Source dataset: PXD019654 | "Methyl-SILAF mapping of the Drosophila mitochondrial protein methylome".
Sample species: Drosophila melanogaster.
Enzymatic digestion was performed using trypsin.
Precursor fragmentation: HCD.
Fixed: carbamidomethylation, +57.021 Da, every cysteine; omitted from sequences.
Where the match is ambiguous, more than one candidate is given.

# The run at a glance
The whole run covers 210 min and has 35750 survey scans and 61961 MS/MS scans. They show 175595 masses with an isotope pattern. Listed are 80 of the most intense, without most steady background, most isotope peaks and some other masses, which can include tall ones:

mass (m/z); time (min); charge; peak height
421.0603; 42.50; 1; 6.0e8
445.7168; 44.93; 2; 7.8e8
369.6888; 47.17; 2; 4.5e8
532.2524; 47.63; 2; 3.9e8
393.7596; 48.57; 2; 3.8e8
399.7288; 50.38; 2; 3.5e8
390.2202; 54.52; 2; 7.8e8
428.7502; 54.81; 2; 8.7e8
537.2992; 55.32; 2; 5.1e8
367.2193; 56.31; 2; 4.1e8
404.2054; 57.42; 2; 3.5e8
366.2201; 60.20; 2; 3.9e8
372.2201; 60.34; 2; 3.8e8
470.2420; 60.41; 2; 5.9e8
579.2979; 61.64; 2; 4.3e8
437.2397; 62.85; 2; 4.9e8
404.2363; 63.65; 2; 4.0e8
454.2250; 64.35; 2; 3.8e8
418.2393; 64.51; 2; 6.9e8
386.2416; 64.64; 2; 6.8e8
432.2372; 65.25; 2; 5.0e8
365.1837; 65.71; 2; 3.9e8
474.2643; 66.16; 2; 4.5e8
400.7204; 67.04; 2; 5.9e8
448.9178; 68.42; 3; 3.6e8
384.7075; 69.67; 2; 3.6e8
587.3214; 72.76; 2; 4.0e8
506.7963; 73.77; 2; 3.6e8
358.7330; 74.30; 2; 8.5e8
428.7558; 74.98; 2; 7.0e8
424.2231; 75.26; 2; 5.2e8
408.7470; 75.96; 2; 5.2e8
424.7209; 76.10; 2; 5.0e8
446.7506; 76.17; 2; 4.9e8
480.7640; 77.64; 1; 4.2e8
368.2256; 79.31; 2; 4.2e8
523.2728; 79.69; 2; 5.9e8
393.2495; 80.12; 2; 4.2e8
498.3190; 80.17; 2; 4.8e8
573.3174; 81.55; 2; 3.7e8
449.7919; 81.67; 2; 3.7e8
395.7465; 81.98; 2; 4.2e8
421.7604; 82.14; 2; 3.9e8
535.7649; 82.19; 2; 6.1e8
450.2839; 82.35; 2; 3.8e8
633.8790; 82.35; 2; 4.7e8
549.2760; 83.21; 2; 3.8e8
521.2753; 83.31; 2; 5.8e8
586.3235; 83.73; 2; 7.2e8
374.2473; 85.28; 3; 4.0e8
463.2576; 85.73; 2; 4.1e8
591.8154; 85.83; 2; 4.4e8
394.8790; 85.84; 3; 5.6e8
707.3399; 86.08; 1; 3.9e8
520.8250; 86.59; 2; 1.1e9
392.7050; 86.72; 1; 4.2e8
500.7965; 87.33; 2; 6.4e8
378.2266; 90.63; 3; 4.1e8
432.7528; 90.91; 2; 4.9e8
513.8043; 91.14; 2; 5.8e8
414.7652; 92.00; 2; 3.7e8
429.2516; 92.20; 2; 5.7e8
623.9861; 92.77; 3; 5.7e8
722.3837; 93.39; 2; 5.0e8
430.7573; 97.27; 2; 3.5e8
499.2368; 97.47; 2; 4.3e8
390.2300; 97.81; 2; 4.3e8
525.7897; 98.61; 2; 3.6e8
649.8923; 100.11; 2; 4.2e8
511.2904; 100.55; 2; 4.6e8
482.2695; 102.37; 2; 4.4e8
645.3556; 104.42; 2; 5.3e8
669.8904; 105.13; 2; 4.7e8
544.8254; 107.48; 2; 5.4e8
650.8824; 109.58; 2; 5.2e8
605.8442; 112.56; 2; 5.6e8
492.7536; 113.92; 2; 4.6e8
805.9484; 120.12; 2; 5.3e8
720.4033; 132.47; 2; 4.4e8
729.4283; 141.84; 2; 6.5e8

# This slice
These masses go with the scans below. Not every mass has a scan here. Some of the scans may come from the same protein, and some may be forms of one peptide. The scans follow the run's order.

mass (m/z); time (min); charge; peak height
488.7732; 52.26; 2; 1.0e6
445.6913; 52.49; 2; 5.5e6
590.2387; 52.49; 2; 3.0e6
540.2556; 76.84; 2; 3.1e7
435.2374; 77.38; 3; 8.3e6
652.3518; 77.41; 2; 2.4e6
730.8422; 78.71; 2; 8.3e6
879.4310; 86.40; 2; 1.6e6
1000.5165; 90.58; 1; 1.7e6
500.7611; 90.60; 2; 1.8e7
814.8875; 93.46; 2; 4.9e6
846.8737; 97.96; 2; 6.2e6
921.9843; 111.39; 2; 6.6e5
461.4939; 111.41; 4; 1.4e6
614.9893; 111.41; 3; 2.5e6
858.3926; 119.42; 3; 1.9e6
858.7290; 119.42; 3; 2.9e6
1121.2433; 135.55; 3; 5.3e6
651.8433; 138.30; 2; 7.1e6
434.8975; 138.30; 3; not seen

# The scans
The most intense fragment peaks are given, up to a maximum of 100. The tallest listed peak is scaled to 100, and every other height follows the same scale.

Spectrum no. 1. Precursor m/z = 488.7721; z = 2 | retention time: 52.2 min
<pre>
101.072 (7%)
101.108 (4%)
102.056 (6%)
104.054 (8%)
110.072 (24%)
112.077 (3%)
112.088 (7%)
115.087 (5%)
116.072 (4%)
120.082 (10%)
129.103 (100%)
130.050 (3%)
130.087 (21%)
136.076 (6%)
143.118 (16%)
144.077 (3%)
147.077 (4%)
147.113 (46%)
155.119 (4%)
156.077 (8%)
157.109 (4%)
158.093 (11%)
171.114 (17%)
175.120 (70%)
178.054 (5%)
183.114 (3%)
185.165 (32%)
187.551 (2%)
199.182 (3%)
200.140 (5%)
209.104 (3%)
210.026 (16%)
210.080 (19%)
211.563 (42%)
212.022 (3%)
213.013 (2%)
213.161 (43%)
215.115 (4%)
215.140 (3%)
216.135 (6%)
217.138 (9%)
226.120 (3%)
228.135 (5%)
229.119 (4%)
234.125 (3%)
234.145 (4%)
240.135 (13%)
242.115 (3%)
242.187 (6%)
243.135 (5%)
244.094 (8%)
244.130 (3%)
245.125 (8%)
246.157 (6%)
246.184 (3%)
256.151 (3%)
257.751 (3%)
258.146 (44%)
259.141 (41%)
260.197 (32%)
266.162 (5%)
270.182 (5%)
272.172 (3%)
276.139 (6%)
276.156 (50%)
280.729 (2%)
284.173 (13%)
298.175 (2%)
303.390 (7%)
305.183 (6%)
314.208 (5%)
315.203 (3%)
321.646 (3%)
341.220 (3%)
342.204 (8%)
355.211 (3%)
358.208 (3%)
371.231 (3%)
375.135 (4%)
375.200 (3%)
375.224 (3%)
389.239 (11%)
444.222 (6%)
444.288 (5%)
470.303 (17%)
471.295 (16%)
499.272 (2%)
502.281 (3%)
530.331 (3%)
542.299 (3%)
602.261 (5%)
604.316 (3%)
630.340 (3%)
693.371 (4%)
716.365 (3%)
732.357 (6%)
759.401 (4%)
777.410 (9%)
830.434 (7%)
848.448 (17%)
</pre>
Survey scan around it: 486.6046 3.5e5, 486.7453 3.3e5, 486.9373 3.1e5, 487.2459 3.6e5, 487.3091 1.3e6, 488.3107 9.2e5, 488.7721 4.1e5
Marked peaks:
101.072,Q immonium
101.108,a1
110.072,H immonium
120.082,F immonium
129.103,y1-H2O
130.087,y1-NH3
147.113,y1
183.114,b2-NH3
200.140,b2
266.162,y2-H2O
284.173,y2
355.211,y3
502.281,y4
630.340,y5
693.371,b6
777.410,y6
830.434,b7
848.448,y7
Top hit: KAFQFAHK (confident)

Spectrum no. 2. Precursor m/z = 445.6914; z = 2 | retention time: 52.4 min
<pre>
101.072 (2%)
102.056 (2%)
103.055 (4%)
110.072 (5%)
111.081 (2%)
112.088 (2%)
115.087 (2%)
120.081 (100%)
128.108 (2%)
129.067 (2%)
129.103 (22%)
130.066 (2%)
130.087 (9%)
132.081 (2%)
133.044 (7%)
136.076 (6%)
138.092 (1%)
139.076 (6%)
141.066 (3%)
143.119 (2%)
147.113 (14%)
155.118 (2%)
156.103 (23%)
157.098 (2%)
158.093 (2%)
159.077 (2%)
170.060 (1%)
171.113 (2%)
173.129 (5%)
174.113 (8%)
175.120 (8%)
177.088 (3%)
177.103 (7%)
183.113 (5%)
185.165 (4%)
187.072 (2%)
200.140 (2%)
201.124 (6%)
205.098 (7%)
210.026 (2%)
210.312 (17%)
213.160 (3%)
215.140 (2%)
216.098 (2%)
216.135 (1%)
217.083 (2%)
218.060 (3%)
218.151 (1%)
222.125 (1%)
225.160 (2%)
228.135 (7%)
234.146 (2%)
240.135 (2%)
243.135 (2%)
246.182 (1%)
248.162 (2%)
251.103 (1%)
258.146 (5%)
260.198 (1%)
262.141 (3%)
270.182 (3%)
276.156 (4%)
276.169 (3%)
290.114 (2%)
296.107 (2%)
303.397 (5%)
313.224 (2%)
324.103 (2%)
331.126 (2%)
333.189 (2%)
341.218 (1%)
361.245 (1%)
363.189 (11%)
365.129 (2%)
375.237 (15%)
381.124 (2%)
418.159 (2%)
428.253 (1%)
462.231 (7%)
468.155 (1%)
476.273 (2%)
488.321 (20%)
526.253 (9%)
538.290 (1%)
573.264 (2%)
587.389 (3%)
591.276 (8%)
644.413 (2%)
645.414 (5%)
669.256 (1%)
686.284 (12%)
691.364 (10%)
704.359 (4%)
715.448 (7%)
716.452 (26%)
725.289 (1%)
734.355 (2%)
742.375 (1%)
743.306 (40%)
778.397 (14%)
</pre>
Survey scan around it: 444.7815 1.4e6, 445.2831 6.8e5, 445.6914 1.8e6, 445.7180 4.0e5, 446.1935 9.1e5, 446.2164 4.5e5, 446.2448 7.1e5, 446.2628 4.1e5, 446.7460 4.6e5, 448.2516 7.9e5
Marked peaks:
102.056,E immonium
120.081,F immonium
129.103,y1-H2O
130.087,y1-NH3
133.044,C(cam) immonium
136.076,Y immonium
147.113,y1
177.103,a2
205.098,b2
258.146,y2-H2O
276.156,y2
363.189,y3
365.129,b3
381.124,int(GCY)
468.155,int(GCYS)
526.253,y4
669.256,y5-NH3
686.284,y5
725.289,y6-H2O
743.306,y6
Top hit: FGCYSEK (confident)

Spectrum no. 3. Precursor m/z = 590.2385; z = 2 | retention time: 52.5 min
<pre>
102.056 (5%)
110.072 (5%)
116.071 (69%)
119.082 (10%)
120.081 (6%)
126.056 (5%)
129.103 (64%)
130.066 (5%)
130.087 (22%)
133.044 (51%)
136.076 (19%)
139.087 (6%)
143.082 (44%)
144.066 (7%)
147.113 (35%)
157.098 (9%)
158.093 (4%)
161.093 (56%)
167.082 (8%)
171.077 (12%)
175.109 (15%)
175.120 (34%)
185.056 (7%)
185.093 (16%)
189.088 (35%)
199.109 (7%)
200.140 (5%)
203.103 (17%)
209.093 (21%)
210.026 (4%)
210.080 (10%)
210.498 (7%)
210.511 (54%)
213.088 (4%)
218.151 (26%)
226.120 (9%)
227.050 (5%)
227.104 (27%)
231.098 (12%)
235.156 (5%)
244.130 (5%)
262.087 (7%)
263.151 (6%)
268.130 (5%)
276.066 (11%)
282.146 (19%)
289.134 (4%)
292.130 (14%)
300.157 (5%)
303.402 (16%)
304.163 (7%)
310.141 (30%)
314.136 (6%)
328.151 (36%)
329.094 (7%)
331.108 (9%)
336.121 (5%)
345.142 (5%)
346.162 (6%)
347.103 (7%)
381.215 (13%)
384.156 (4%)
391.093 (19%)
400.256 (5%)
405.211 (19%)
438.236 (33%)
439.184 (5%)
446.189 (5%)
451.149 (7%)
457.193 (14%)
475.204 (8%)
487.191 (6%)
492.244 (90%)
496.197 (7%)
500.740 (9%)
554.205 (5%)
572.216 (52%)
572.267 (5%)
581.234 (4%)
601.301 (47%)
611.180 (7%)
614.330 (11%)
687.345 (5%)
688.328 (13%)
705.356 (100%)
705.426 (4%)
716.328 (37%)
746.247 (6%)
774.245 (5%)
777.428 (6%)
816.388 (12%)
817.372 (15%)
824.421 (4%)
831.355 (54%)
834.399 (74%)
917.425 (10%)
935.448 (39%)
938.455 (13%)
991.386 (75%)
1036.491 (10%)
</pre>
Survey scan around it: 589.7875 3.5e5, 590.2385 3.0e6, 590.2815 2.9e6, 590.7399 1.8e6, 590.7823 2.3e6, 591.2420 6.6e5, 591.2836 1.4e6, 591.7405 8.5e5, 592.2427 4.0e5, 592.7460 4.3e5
Marked peaks:
129.103,y1-H2O
130.087,y1-NH3
133.044,C(cam) immonium
136.076,Y immonium
147.113,y1
161.093,a2
171.077,b2-H2O
189.088,b2
200.140,y2-H2O
218.151,y2
292.130,int(GYA)
331.108,b3-H2O
336.121,int(DYG)
381.215,y3
384.156,int(YGY)
391.093,int(CDD)
438.236,y4
451.149,int(DDYG)
487.191,y8-H2O^2
496.197,y8^2
581.234,prec-H2O^2
601.301,y5
716.328,y6
831.355,y7
991.386,y8
Top hit: STCDDYGYAK (confident)

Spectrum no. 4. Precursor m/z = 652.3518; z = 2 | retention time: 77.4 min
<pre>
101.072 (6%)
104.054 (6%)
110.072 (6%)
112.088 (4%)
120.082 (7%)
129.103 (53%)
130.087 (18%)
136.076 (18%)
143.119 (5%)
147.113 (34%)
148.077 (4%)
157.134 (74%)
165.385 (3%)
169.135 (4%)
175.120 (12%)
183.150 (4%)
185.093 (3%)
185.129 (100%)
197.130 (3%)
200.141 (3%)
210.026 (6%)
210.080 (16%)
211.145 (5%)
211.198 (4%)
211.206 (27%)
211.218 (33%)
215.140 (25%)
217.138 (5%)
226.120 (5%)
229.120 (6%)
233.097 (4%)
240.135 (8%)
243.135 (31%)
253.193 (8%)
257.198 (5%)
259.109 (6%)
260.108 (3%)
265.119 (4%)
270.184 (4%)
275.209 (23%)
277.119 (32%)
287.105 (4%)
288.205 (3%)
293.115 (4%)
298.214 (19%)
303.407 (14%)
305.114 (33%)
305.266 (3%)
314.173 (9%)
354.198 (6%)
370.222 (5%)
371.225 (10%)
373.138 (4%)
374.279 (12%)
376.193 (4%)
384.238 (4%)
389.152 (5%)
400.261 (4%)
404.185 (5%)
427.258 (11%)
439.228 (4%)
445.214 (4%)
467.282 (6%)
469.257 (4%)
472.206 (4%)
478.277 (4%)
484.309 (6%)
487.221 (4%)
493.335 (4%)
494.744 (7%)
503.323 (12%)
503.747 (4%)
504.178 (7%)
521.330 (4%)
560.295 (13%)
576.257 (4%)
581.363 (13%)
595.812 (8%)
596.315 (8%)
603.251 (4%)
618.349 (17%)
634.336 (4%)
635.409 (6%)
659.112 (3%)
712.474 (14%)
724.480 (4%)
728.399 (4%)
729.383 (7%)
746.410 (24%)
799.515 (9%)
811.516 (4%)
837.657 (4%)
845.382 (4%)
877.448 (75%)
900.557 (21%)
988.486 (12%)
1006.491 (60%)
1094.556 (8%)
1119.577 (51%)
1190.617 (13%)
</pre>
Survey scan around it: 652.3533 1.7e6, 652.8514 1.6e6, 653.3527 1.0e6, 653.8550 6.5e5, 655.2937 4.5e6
Marked peaks:
101.072,Q immonium
104.054,M immonium
129.103,y1-H2O
130.087,y1-NH3
147.113,y1
157.134,a2
185.129,b2
215.140,int(LE-CO)
229.120,int(EV)
243.135,int(LE)
257.198,y2-H2O
260.108,int(MQ)
275.209,y2
298.214,b3
314.173,int(ALE)
373.138,int(QDE)
374.279,y3
389.152,int(EMQ)
427.258,b4
439.228,y7^2
445.214,int(ALEM)
472.206,int(QDEV)
494.744,y8-H2O^2
503.323,y4
503.747,y8^2
504.178,int(EMQD)
560.295,y9^2
595.812,y10^2
596.315,y10^2 isotope
618.349,y5
728.399,y6-H2O
729.383,y6-NH3
746.410,y6
877.448,y7
988.486,y8-H2O
1006.491,y8
1119.577,y9
1190.617,y10
Top hit: LALEMQDEVKK (confident)

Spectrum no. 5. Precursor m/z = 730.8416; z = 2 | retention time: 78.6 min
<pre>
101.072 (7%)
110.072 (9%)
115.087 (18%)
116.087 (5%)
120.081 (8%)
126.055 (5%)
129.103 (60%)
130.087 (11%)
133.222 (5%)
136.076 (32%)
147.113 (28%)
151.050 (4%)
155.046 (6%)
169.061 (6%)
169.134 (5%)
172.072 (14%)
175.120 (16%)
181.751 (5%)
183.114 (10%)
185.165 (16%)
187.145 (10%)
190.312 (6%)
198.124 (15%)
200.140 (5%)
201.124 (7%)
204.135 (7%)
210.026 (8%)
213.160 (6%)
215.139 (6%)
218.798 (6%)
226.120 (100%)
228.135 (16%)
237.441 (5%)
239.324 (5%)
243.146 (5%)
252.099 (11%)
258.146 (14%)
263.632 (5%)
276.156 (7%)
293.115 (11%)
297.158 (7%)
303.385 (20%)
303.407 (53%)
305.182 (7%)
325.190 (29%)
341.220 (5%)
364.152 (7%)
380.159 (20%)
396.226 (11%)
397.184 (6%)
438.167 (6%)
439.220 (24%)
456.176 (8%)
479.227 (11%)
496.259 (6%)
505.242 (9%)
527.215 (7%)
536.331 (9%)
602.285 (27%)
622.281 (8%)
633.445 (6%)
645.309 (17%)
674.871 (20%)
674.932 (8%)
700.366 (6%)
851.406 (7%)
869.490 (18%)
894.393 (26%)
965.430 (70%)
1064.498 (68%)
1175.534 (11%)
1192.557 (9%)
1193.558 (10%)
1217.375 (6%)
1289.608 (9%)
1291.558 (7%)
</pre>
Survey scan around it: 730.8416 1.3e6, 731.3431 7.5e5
Marked peaks:
101.072,Q immonium
129.103,y1-H2O
130.087,y1-NH3
136.076,Y immonium
147.113,y1
155.046,b2-NH3
172.072,b2
252.099,b3-NH3
258.146,y2-H2O
276.156,y2
325.190,int(PQV)
364.152,int(AYE)
380.159,b4-NH3
396.226,int(PQVA)
397.184,b4
438.167,int(YEY-H2O)
439.220,y3
456.176,int(YEY)
479.227,b5-NH3
496.259,b5
527.215,int(AYEY)
602.285,y4
645.309,y10^2
894.393,y6
965.430,y7
1064.498,y8
1175.534,y9-NH3
1192.557,y9
1193.558,y9 isotope
1289.608,y10
Top hit: GNPQVAYEYYEK (confident)

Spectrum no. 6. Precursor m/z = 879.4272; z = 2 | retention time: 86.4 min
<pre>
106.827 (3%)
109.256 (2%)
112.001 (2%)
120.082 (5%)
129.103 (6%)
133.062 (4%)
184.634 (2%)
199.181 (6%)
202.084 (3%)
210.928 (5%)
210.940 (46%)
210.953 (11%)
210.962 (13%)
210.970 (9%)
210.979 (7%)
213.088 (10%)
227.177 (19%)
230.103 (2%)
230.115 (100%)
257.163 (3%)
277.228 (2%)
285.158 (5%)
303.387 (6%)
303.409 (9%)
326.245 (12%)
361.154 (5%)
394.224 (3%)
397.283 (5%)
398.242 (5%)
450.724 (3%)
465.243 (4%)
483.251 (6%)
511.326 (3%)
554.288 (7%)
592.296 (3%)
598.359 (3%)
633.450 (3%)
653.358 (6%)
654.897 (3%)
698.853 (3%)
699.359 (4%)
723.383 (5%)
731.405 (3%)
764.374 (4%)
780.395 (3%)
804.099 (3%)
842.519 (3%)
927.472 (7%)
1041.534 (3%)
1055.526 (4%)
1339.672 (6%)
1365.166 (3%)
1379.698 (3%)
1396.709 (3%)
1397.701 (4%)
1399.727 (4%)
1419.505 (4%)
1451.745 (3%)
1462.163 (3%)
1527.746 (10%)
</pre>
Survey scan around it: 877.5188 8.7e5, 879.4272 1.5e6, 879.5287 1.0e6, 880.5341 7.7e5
Marked peaks:
120.082,F immonium
133.062,y1
213.088,y2-NH3
230.115,y2
257.163,b2
285.158,int(QGV)
361.154,y3
394.224,b3
592.296,b10^2
698.853,b13^2
699.359,b13^2 isotope
723.383,b6
764.374,b14^2
780.395,b7
927.472,b8
1055.526,b9
1339.672,b12
1396.709,b13
1397.701,b13 isotope
1527.746,b14
Top hit: KQHDTLGFQQGVGMPN as its M+1 isotope (confident)

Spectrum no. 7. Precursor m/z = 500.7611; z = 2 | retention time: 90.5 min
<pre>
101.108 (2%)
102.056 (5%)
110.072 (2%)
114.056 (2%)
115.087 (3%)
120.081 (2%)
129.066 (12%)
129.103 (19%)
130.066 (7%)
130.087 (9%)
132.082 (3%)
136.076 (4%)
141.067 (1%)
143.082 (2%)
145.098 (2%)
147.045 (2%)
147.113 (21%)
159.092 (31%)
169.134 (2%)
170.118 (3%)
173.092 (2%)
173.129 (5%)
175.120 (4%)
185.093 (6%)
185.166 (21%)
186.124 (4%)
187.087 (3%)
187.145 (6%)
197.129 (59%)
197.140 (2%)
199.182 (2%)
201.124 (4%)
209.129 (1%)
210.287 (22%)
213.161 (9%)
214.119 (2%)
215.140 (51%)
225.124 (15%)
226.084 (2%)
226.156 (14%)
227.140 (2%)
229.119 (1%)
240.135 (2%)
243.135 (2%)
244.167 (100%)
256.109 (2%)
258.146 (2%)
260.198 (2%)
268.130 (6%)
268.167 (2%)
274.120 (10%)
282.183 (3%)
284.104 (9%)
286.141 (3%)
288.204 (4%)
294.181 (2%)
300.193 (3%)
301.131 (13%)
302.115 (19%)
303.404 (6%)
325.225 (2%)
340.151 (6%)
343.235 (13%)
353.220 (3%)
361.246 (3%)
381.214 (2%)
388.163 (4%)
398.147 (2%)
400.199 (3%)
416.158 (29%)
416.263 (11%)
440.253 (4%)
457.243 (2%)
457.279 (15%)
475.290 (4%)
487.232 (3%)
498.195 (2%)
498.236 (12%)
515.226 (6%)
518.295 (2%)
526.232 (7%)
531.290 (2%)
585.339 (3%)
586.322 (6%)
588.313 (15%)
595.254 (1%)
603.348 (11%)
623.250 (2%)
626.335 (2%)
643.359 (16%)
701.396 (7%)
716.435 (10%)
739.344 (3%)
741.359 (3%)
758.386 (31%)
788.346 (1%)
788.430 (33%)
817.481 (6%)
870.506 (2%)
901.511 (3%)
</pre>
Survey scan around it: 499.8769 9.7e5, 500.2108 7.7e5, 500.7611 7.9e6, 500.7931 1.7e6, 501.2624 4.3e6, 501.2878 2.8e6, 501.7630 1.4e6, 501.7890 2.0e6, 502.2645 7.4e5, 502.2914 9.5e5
Marked peaks:
101.108,K immonium
102.056,a1
129.103,y1-H2O
130.087,y1-NH3
147.113,y1
159.092,W immonium
215.140,a2
225.124,b2-H2O
226.156,y2-H2O
227.140,y2-NH3
243.135,b2
244.167,y2
325.225,y3-H2O
340.151,b3-H2O
343.235,y3
400.199,int(WNV)
416.158,int(DWN)
440.253,y4-NH3
457.279,y4
515.226,int(DWNV)
526.232,b4-H2O
626.335,y5-NH3
643.359,y5
739.344,b6-H2O
741.359,y6-NH3
758.386,y6
Top hit: EIDWNVPK (confident)

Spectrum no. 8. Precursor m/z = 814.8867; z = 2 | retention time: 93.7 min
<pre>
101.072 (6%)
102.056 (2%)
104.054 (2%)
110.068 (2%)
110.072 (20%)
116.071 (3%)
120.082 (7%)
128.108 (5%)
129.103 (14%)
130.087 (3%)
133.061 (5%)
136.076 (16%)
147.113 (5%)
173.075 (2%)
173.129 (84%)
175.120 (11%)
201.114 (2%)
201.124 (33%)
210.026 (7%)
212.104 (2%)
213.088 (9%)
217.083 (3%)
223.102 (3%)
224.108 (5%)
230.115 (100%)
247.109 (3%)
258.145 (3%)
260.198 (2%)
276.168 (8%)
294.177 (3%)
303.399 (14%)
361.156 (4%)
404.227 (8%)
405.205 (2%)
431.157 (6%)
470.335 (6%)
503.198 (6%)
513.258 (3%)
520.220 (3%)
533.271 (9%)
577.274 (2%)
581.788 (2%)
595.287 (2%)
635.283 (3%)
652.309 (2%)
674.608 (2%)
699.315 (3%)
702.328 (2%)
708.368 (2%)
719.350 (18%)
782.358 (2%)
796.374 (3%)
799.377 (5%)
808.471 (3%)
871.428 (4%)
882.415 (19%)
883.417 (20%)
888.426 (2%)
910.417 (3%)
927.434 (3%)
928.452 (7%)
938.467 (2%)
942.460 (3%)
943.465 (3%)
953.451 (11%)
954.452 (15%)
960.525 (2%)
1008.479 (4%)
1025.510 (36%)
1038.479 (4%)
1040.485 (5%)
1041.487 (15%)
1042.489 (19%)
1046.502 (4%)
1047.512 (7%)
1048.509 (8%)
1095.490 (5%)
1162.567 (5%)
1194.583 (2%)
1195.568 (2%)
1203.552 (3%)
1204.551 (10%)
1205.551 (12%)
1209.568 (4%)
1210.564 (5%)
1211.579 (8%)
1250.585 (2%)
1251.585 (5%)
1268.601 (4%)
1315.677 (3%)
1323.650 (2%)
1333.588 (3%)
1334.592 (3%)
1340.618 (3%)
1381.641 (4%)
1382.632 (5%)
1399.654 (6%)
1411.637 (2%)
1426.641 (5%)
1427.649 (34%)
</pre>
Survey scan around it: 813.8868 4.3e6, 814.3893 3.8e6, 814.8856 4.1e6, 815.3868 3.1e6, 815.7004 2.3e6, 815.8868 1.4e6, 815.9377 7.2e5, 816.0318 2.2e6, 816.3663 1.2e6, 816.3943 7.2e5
Marked peaks:
101.072,a1
104.054,M immonium
110.072,H immonium
120.082,F immonium
133.061,y1
212.104,y2-H2O
213.088,y2-NH3
230.115,y2
361.156,y3
577.274,b5-H2O
595.287,b5
635.283,b6-NH3
652.309,b6
702.328,y7
782.358,b7-NH3
799.377,b7
910.417,b8-NH3
927.434,b8
1095.490,b10-NH3
1211.579,b11
1251.585,b12-NH3
1268.601,b12
1381.641,b13-H2O
1382.632,b13-NH3
1399.654,b13
Top hit: QHDTLGFQQGVGMPN (probable)

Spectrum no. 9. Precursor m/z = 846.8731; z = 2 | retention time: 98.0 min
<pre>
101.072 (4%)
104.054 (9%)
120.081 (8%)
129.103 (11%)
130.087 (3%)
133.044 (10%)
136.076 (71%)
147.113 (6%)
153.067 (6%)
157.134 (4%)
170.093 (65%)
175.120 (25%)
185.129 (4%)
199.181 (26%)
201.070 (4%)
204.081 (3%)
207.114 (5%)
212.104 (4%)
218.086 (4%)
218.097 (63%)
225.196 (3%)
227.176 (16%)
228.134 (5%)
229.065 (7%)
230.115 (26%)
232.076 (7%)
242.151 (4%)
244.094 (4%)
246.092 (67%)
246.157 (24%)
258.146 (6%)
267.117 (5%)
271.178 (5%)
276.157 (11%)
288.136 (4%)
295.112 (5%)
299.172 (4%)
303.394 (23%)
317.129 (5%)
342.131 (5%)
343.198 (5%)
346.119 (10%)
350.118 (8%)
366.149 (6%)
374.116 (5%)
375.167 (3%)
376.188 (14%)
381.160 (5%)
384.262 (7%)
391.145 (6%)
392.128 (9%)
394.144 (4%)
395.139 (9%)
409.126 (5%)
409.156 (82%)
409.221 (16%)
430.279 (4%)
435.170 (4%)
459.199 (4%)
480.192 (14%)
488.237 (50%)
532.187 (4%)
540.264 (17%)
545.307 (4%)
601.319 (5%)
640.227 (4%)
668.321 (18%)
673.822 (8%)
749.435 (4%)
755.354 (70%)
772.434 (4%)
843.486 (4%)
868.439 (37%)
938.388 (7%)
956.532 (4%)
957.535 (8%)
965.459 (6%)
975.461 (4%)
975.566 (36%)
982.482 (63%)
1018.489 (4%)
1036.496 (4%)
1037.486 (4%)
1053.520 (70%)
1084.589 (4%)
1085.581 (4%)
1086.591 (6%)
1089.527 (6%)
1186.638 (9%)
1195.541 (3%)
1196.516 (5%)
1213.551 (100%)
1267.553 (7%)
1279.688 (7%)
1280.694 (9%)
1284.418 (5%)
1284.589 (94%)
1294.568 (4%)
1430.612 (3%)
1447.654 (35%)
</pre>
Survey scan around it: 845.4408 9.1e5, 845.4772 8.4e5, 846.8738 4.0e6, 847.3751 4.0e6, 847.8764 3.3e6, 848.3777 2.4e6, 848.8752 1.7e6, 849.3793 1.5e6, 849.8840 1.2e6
Marked peaks:
101.072,Q immonium
104.054,M immonium
133.044,C(cam) immonium
136.076,Y immonium
175.120,y1
204.081,int(AC-CO)
218.097,a2
228.134,int(NL)
229.065,b2-NH3
232.076,int(AC)
246.092,b2
246.157,y2
267.117,int(MY-CO)
295.112,int(MY)
299.172,int(ANL)
346.119,int(CAN)
366.149,int(MYA)
381.160,a3
391.145,b3-H2O
392.128,b3-NH3
395.139,int(YAC)
409.156,b3
409.221,y3
480.192,b4
540.264,y4
640.227,b5
668.321,y5
755.354,y6
868.439,y7
938.388,b8
965.459,y8-NH3
982.482,y8
1036.496,y9-NH3
1053.520,y9
1195.541,y10-H2O
1196.516,y10-NH3
1213.551,y10
1267.553,y11-NH3
1284.589,y11
1447.654,y12
Top hit: NMYACANLSQMYAR (confident)

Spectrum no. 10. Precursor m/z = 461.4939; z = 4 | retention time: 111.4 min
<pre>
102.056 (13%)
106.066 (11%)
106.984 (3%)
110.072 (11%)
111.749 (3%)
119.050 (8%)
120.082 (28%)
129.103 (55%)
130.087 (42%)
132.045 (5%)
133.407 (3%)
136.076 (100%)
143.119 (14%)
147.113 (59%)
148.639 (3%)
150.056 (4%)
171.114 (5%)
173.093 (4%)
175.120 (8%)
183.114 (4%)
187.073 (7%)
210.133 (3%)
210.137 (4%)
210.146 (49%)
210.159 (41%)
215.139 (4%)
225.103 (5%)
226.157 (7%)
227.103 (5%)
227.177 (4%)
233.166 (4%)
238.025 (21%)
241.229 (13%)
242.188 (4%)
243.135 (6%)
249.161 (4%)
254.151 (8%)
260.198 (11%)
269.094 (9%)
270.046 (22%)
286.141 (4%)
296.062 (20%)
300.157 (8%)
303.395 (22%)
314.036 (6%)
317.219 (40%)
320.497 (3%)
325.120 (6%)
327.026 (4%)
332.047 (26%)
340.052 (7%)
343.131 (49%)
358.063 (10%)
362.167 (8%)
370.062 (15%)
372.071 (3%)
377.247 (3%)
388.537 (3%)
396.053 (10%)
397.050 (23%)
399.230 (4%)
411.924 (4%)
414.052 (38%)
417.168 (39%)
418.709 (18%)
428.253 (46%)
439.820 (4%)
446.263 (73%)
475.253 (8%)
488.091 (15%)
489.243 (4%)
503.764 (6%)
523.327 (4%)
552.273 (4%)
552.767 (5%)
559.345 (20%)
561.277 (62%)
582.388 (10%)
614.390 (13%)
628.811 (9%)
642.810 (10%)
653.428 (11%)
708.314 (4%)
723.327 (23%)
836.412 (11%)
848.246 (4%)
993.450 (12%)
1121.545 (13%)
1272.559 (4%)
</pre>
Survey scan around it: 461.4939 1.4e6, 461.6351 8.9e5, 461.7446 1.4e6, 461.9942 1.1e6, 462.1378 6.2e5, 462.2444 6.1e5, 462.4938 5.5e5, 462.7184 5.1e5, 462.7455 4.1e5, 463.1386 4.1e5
Marked peaks:
102.056,E immonium
110.072,H immonium
129.103,y1-H2O
130.087,y1-NH3
136.076,Y immonium
143.119,int(LG-CO)
147.113,y1
171.114,int(LG)
187.073,int(EG)
215.139,int(LE-CO)
226.157,b2
227.103,int(PE)
227.177,int(LL)
242.188,y2-H2O
243.135,int(LE)
260.198,y2
286.141,int(LGD)
300.157,int(LEG)
317.219,y3
362.167,b6^2
418.709,b7^2
428.253,y4-H2O
446.263,y4
475.253,b8^2
503.764,b9^2
552.273,b10-H2O^2
552.767,b10-NH3^2
559.345,y5
561.277,b10^2
642.810,b11^2
708.314,int(PEACHL)
723.327,b6
836.412,b7
1121.545,b10
Top hit: KPEACHLLGDYLEGIK (confident)

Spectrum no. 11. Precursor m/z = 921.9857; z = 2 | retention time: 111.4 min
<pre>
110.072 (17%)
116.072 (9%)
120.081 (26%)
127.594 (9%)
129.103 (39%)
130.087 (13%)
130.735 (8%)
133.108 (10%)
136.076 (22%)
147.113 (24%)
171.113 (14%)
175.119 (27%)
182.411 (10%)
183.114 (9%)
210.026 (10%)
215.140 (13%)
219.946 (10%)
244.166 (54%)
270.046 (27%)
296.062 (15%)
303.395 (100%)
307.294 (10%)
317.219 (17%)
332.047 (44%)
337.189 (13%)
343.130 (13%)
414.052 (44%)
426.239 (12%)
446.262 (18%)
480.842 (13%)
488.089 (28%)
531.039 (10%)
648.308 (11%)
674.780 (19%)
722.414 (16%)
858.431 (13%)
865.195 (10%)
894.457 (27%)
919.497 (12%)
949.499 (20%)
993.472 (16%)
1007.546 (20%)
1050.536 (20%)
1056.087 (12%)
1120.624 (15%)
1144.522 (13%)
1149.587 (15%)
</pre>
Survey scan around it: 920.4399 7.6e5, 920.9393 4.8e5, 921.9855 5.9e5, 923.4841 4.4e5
The same neutral mass as scan 10, in a different charge state and at about the same time. Recurring here: that scan's y1, y3 and y4.
Marked peaks:
110.072,H immonium
129.103,y1-H2O
130.087,y1-NH3
136.076,Y immonium
147.113,y1
317.219,y3
337.189,b3-H2O
426.239,b4
446.262,y4
722.414,y6
894.457,y8
949.499,b8
1007.546,y9
1120.624,y10
Top hit: KPEACHLLGDYLEGIK (probable)

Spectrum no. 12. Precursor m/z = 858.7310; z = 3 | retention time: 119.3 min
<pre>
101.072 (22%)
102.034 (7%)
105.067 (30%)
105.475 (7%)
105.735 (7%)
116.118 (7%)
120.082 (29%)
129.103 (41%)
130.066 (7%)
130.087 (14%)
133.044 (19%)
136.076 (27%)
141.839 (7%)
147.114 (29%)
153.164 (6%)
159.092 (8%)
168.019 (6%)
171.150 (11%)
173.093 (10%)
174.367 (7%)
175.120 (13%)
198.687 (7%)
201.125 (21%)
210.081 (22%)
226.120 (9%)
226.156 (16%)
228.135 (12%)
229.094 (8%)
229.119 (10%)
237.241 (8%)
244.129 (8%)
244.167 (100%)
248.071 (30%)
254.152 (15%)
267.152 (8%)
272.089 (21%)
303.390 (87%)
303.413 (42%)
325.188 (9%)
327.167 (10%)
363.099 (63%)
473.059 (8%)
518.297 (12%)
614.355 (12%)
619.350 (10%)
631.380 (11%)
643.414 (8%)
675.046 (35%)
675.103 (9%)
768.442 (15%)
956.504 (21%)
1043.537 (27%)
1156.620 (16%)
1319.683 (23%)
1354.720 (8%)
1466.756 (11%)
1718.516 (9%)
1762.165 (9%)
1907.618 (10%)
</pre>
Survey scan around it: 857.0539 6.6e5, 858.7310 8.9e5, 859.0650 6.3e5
Marked peaks:
101.072,Q immonium
120.082,F immonium
129.103,y1-H2O
130.087,y1-NH3
133.044,C(cam) immonium
136.076,Y immonium
147.114,y1
226.120,int(ATA-H2O)
244.129,int(ATA)
248.071,b2
363.099,b3
518.297,y5
614.355,y6-NH3
631.380,y6
768.442,y7
956.504,y9
1043.537,y10
1156.620,y11
1319.683,y12
1466.756,y13
Top hit: SCDLNNATACFYLSGMHISGVQK as its M+1 isotope (probable)

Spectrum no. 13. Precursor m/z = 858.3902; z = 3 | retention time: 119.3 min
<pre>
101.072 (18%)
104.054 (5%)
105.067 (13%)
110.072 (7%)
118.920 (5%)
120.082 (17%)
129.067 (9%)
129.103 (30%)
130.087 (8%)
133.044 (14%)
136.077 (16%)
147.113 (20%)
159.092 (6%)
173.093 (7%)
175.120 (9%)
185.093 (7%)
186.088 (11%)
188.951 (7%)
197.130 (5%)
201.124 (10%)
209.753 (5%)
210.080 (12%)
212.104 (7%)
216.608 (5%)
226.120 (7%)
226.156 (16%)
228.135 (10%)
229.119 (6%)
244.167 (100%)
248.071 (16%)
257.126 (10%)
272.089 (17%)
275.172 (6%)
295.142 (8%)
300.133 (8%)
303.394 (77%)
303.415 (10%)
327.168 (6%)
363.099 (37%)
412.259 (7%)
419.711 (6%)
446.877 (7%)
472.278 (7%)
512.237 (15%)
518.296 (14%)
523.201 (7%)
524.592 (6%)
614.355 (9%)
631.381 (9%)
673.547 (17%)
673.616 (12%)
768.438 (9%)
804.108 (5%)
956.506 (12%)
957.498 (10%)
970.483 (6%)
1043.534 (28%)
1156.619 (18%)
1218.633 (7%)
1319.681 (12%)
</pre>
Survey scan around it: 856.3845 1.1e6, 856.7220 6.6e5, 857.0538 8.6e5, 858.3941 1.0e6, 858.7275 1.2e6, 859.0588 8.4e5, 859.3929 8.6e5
Marked peaks:
101.072,Q immonium
104.054,M immonium
110.072,H immonium
120.082,F immonium
129.103,y1-H2O
130.087,y1-NH3
133.044,C(cam) immonium
136.077,Y immonium
147.113,y1
248.071,b2
275.172,y2
300.133,int(NNA)
363.099,b3
518.296,y5
614.355,y6-NH3
631.381,y6
768.438,y7
956.506,y9
1043.534,y10
1156.619,y11
1319.681,y12
Top hit: SCDLNNATACFYLSGMHISGVQK (probable)

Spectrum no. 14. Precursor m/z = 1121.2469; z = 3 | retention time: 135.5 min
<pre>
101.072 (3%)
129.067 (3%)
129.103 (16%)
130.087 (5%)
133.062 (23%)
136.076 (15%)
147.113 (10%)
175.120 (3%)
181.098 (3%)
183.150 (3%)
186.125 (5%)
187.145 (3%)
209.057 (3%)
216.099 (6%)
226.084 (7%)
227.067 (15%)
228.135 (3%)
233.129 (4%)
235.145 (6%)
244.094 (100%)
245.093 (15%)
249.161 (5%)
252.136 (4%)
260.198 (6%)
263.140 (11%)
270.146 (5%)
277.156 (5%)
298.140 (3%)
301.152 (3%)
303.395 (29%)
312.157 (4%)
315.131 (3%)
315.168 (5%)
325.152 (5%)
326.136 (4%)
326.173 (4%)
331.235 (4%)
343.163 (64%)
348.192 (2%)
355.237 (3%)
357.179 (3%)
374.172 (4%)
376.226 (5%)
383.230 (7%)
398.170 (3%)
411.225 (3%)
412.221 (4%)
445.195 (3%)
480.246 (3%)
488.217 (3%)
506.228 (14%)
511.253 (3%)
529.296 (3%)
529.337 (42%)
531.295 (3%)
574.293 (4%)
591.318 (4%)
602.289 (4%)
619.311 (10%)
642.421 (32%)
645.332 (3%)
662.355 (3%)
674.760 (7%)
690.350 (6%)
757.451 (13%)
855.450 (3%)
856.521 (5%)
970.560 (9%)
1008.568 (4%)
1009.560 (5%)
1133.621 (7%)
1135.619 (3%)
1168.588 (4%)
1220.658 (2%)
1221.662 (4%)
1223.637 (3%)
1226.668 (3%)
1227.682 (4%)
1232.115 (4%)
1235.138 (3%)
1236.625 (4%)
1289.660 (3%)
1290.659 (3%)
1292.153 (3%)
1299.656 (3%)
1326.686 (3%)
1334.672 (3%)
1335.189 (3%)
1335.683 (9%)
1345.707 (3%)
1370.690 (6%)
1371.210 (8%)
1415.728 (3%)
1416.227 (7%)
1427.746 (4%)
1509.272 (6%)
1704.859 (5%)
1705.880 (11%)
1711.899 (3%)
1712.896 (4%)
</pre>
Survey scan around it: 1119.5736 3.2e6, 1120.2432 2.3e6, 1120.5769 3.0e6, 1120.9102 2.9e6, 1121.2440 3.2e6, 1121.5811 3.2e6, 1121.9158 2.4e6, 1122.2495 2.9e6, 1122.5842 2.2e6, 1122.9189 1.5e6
Marked peaks:
101.072,Q immonium
129.103,y1-H2O
130.087,y1-NH3
136.076,Y immonium
147.113,y1
260.198,y2
298.140,b3-NH3
301.152,b6^2
315.168,b3
480.246,b10^2
1371.210,y28-H2O^2
1415.728,y29^2
1416.227,y29^2 isotope
Top hit: KADQSAVTASSGSGTSSPPAGQPPLKDSDYIVLK as its M+2 isotope (possible)

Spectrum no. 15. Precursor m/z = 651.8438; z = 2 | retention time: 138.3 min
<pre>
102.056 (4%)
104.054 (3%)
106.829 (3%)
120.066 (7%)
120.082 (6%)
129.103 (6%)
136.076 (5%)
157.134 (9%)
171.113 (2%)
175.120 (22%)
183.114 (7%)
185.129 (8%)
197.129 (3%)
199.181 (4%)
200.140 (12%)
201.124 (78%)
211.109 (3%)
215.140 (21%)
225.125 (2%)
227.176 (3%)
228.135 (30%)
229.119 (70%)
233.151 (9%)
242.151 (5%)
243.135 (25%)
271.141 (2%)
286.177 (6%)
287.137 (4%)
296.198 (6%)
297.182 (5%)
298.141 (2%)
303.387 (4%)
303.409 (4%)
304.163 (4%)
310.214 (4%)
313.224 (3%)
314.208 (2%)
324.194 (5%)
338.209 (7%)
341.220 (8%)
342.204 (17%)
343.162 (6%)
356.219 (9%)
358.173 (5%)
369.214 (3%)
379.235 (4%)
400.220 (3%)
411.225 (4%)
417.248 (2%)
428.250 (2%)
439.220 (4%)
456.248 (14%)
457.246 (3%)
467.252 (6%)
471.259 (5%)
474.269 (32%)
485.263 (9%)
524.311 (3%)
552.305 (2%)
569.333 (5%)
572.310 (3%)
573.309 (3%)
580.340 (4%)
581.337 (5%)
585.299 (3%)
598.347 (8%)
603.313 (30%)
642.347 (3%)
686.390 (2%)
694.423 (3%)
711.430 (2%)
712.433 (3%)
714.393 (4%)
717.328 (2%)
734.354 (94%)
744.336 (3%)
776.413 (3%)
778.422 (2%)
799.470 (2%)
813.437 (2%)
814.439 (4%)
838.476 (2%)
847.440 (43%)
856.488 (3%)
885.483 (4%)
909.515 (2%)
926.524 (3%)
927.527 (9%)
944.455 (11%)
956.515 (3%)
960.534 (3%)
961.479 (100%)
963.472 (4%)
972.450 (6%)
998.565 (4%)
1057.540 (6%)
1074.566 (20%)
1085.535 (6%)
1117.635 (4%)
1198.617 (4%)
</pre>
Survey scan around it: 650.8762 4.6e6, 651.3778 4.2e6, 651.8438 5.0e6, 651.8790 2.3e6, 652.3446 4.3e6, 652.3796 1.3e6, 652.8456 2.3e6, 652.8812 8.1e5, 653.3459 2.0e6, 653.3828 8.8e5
Marked peaks:
102.056,E immonium
104.054,M immonium
171.113,int(GL)
175.120,y1
199.181,int(LI-CO)
200.140,int(IN-CO)
201.124,a2
211.109,b2-H2O
227.176,int(LI)
228.135,int(IN)
229.119,b2
287.137,y2-NH3
304.163,y2
314.208,a3
324.194,b3-H2O
341.220,int(LIN)
342.204,b3
400.220,y3-NH3
417.248,y3
428.250,a4
439.220,b4-NH3
456.248,b4
457.246,y4-NH3
474.269,y4
552.305,b5-NH3
569.333,b5
585.299,y5-H2O
603.313,y5
717.328,y6-NH3
734.354,y6
847.440,y7
944.455,y8-NH3
961.479,y8
1057.540,y9-NH3
1074.566,y9
Top hit: DLINIMEGLER (confident)
Probable second peptide in the scan: ELIEIISGAAALT [z=2] - y1 120.066, y2 233.151, b2 243.135, b3 356.219, b4 485.263, b5 598.347, b6 711.430, b9 926.524

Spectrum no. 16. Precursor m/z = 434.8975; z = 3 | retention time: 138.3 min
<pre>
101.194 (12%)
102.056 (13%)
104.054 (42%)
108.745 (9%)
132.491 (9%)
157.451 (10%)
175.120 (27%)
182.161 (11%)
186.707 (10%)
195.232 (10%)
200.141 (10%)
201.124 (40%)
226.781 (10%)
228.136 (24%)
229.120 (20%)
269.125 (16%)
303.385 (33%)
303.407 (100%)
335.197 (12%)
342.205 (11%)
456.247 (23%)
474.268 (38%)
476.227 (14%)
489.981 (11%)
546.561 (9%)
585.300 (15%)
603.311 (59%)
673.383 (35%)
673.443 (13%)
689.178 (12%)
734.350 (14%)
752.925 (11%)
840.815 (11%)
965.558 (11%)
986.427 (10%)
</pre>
Same neutral mass as scan 15, at another charge and at about the same time. Shared peaks include that scan's b2, b3, b4, y1, y4, y5 and y6.
Marked peaks:
102.056,E immonium
104.054,M immonium
175.120,y1
200.141,int(IN-CO)
201.124,a2
228.136,int(IN)
229.120,b2
342.205,b3
456.247,b4
474.268,y4
585.300,y5-H2O
603.311,y5
734.350,y6
Top hit: DLINIMEGLER (confident)

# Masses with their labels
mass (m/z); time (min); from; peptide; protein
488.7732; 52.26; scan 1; KAFQFAHK; Coa7
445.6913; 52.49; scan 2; FGCYSEK; Coa7
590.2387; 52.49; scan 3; STCDDYGYAK; Coa7
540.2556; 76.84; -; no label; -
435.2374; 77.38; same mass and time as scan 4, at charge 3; LALEMQDEVKK; Coa7
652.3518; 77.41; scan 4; LALEMQDEVKK; Coa7
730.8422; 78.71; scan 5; GNPQVAYEYYEK; Coa7
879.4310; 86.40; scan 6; KQHDTLGFQQGVGMPN as its M+1 isotope; Coa7
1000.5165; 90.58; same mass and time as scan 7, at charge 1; EIDWNVPK; Coa7
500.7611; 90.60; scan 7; EIDWNVPK; Coa7
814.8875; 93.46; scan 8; QHDTLGFQQGVGMPN; Coa7
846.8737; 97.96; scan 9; NMYACANLSQMYAR; Coa7
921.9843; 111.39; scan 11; KPEACHLLGDYLEGIK; Coa7
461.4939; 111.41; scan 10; KPEACHLLGDYLEGIK; Coa7
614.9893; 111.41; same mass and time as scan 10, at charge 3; KPEACHLLGDYLEGIK; Coa7
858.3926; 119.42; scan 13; SCDLNNATACFYLSGMHISGVQK; Coa7
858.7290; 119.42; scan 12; SCDLNNATACFYLSGMHISGVQK as its M+1 isotope; Coa7
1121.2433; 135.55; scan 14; KADQSAVTASSGSGTSSPPAGQPPLKDSDYIVLK as its M+2 isotope (uncertain); Coa7, if the peptide is right
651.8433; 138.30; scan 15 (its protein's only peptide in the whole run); DLINIMEGLER; Sgs8 (rests on one peptide)
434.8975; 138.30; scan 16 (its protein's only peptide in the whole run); DLINIMEGLER; Sgs8 (rests on one peptide)

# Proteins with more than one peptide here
- Scans 1, 2, 3, 4, 5, 6, 7, 8, 9, 10, 11, 12 and 13: 11 peptides of Cytochrome c oxidase assembly factor 7 homolog (Coa7, Q9W5N0). These scans cover residues 24-46, 58-67, 87-98, 123-130, 138-160, 198-205, 211-224 and 241-266 of its 266 residues. Scan 14 may belong here too.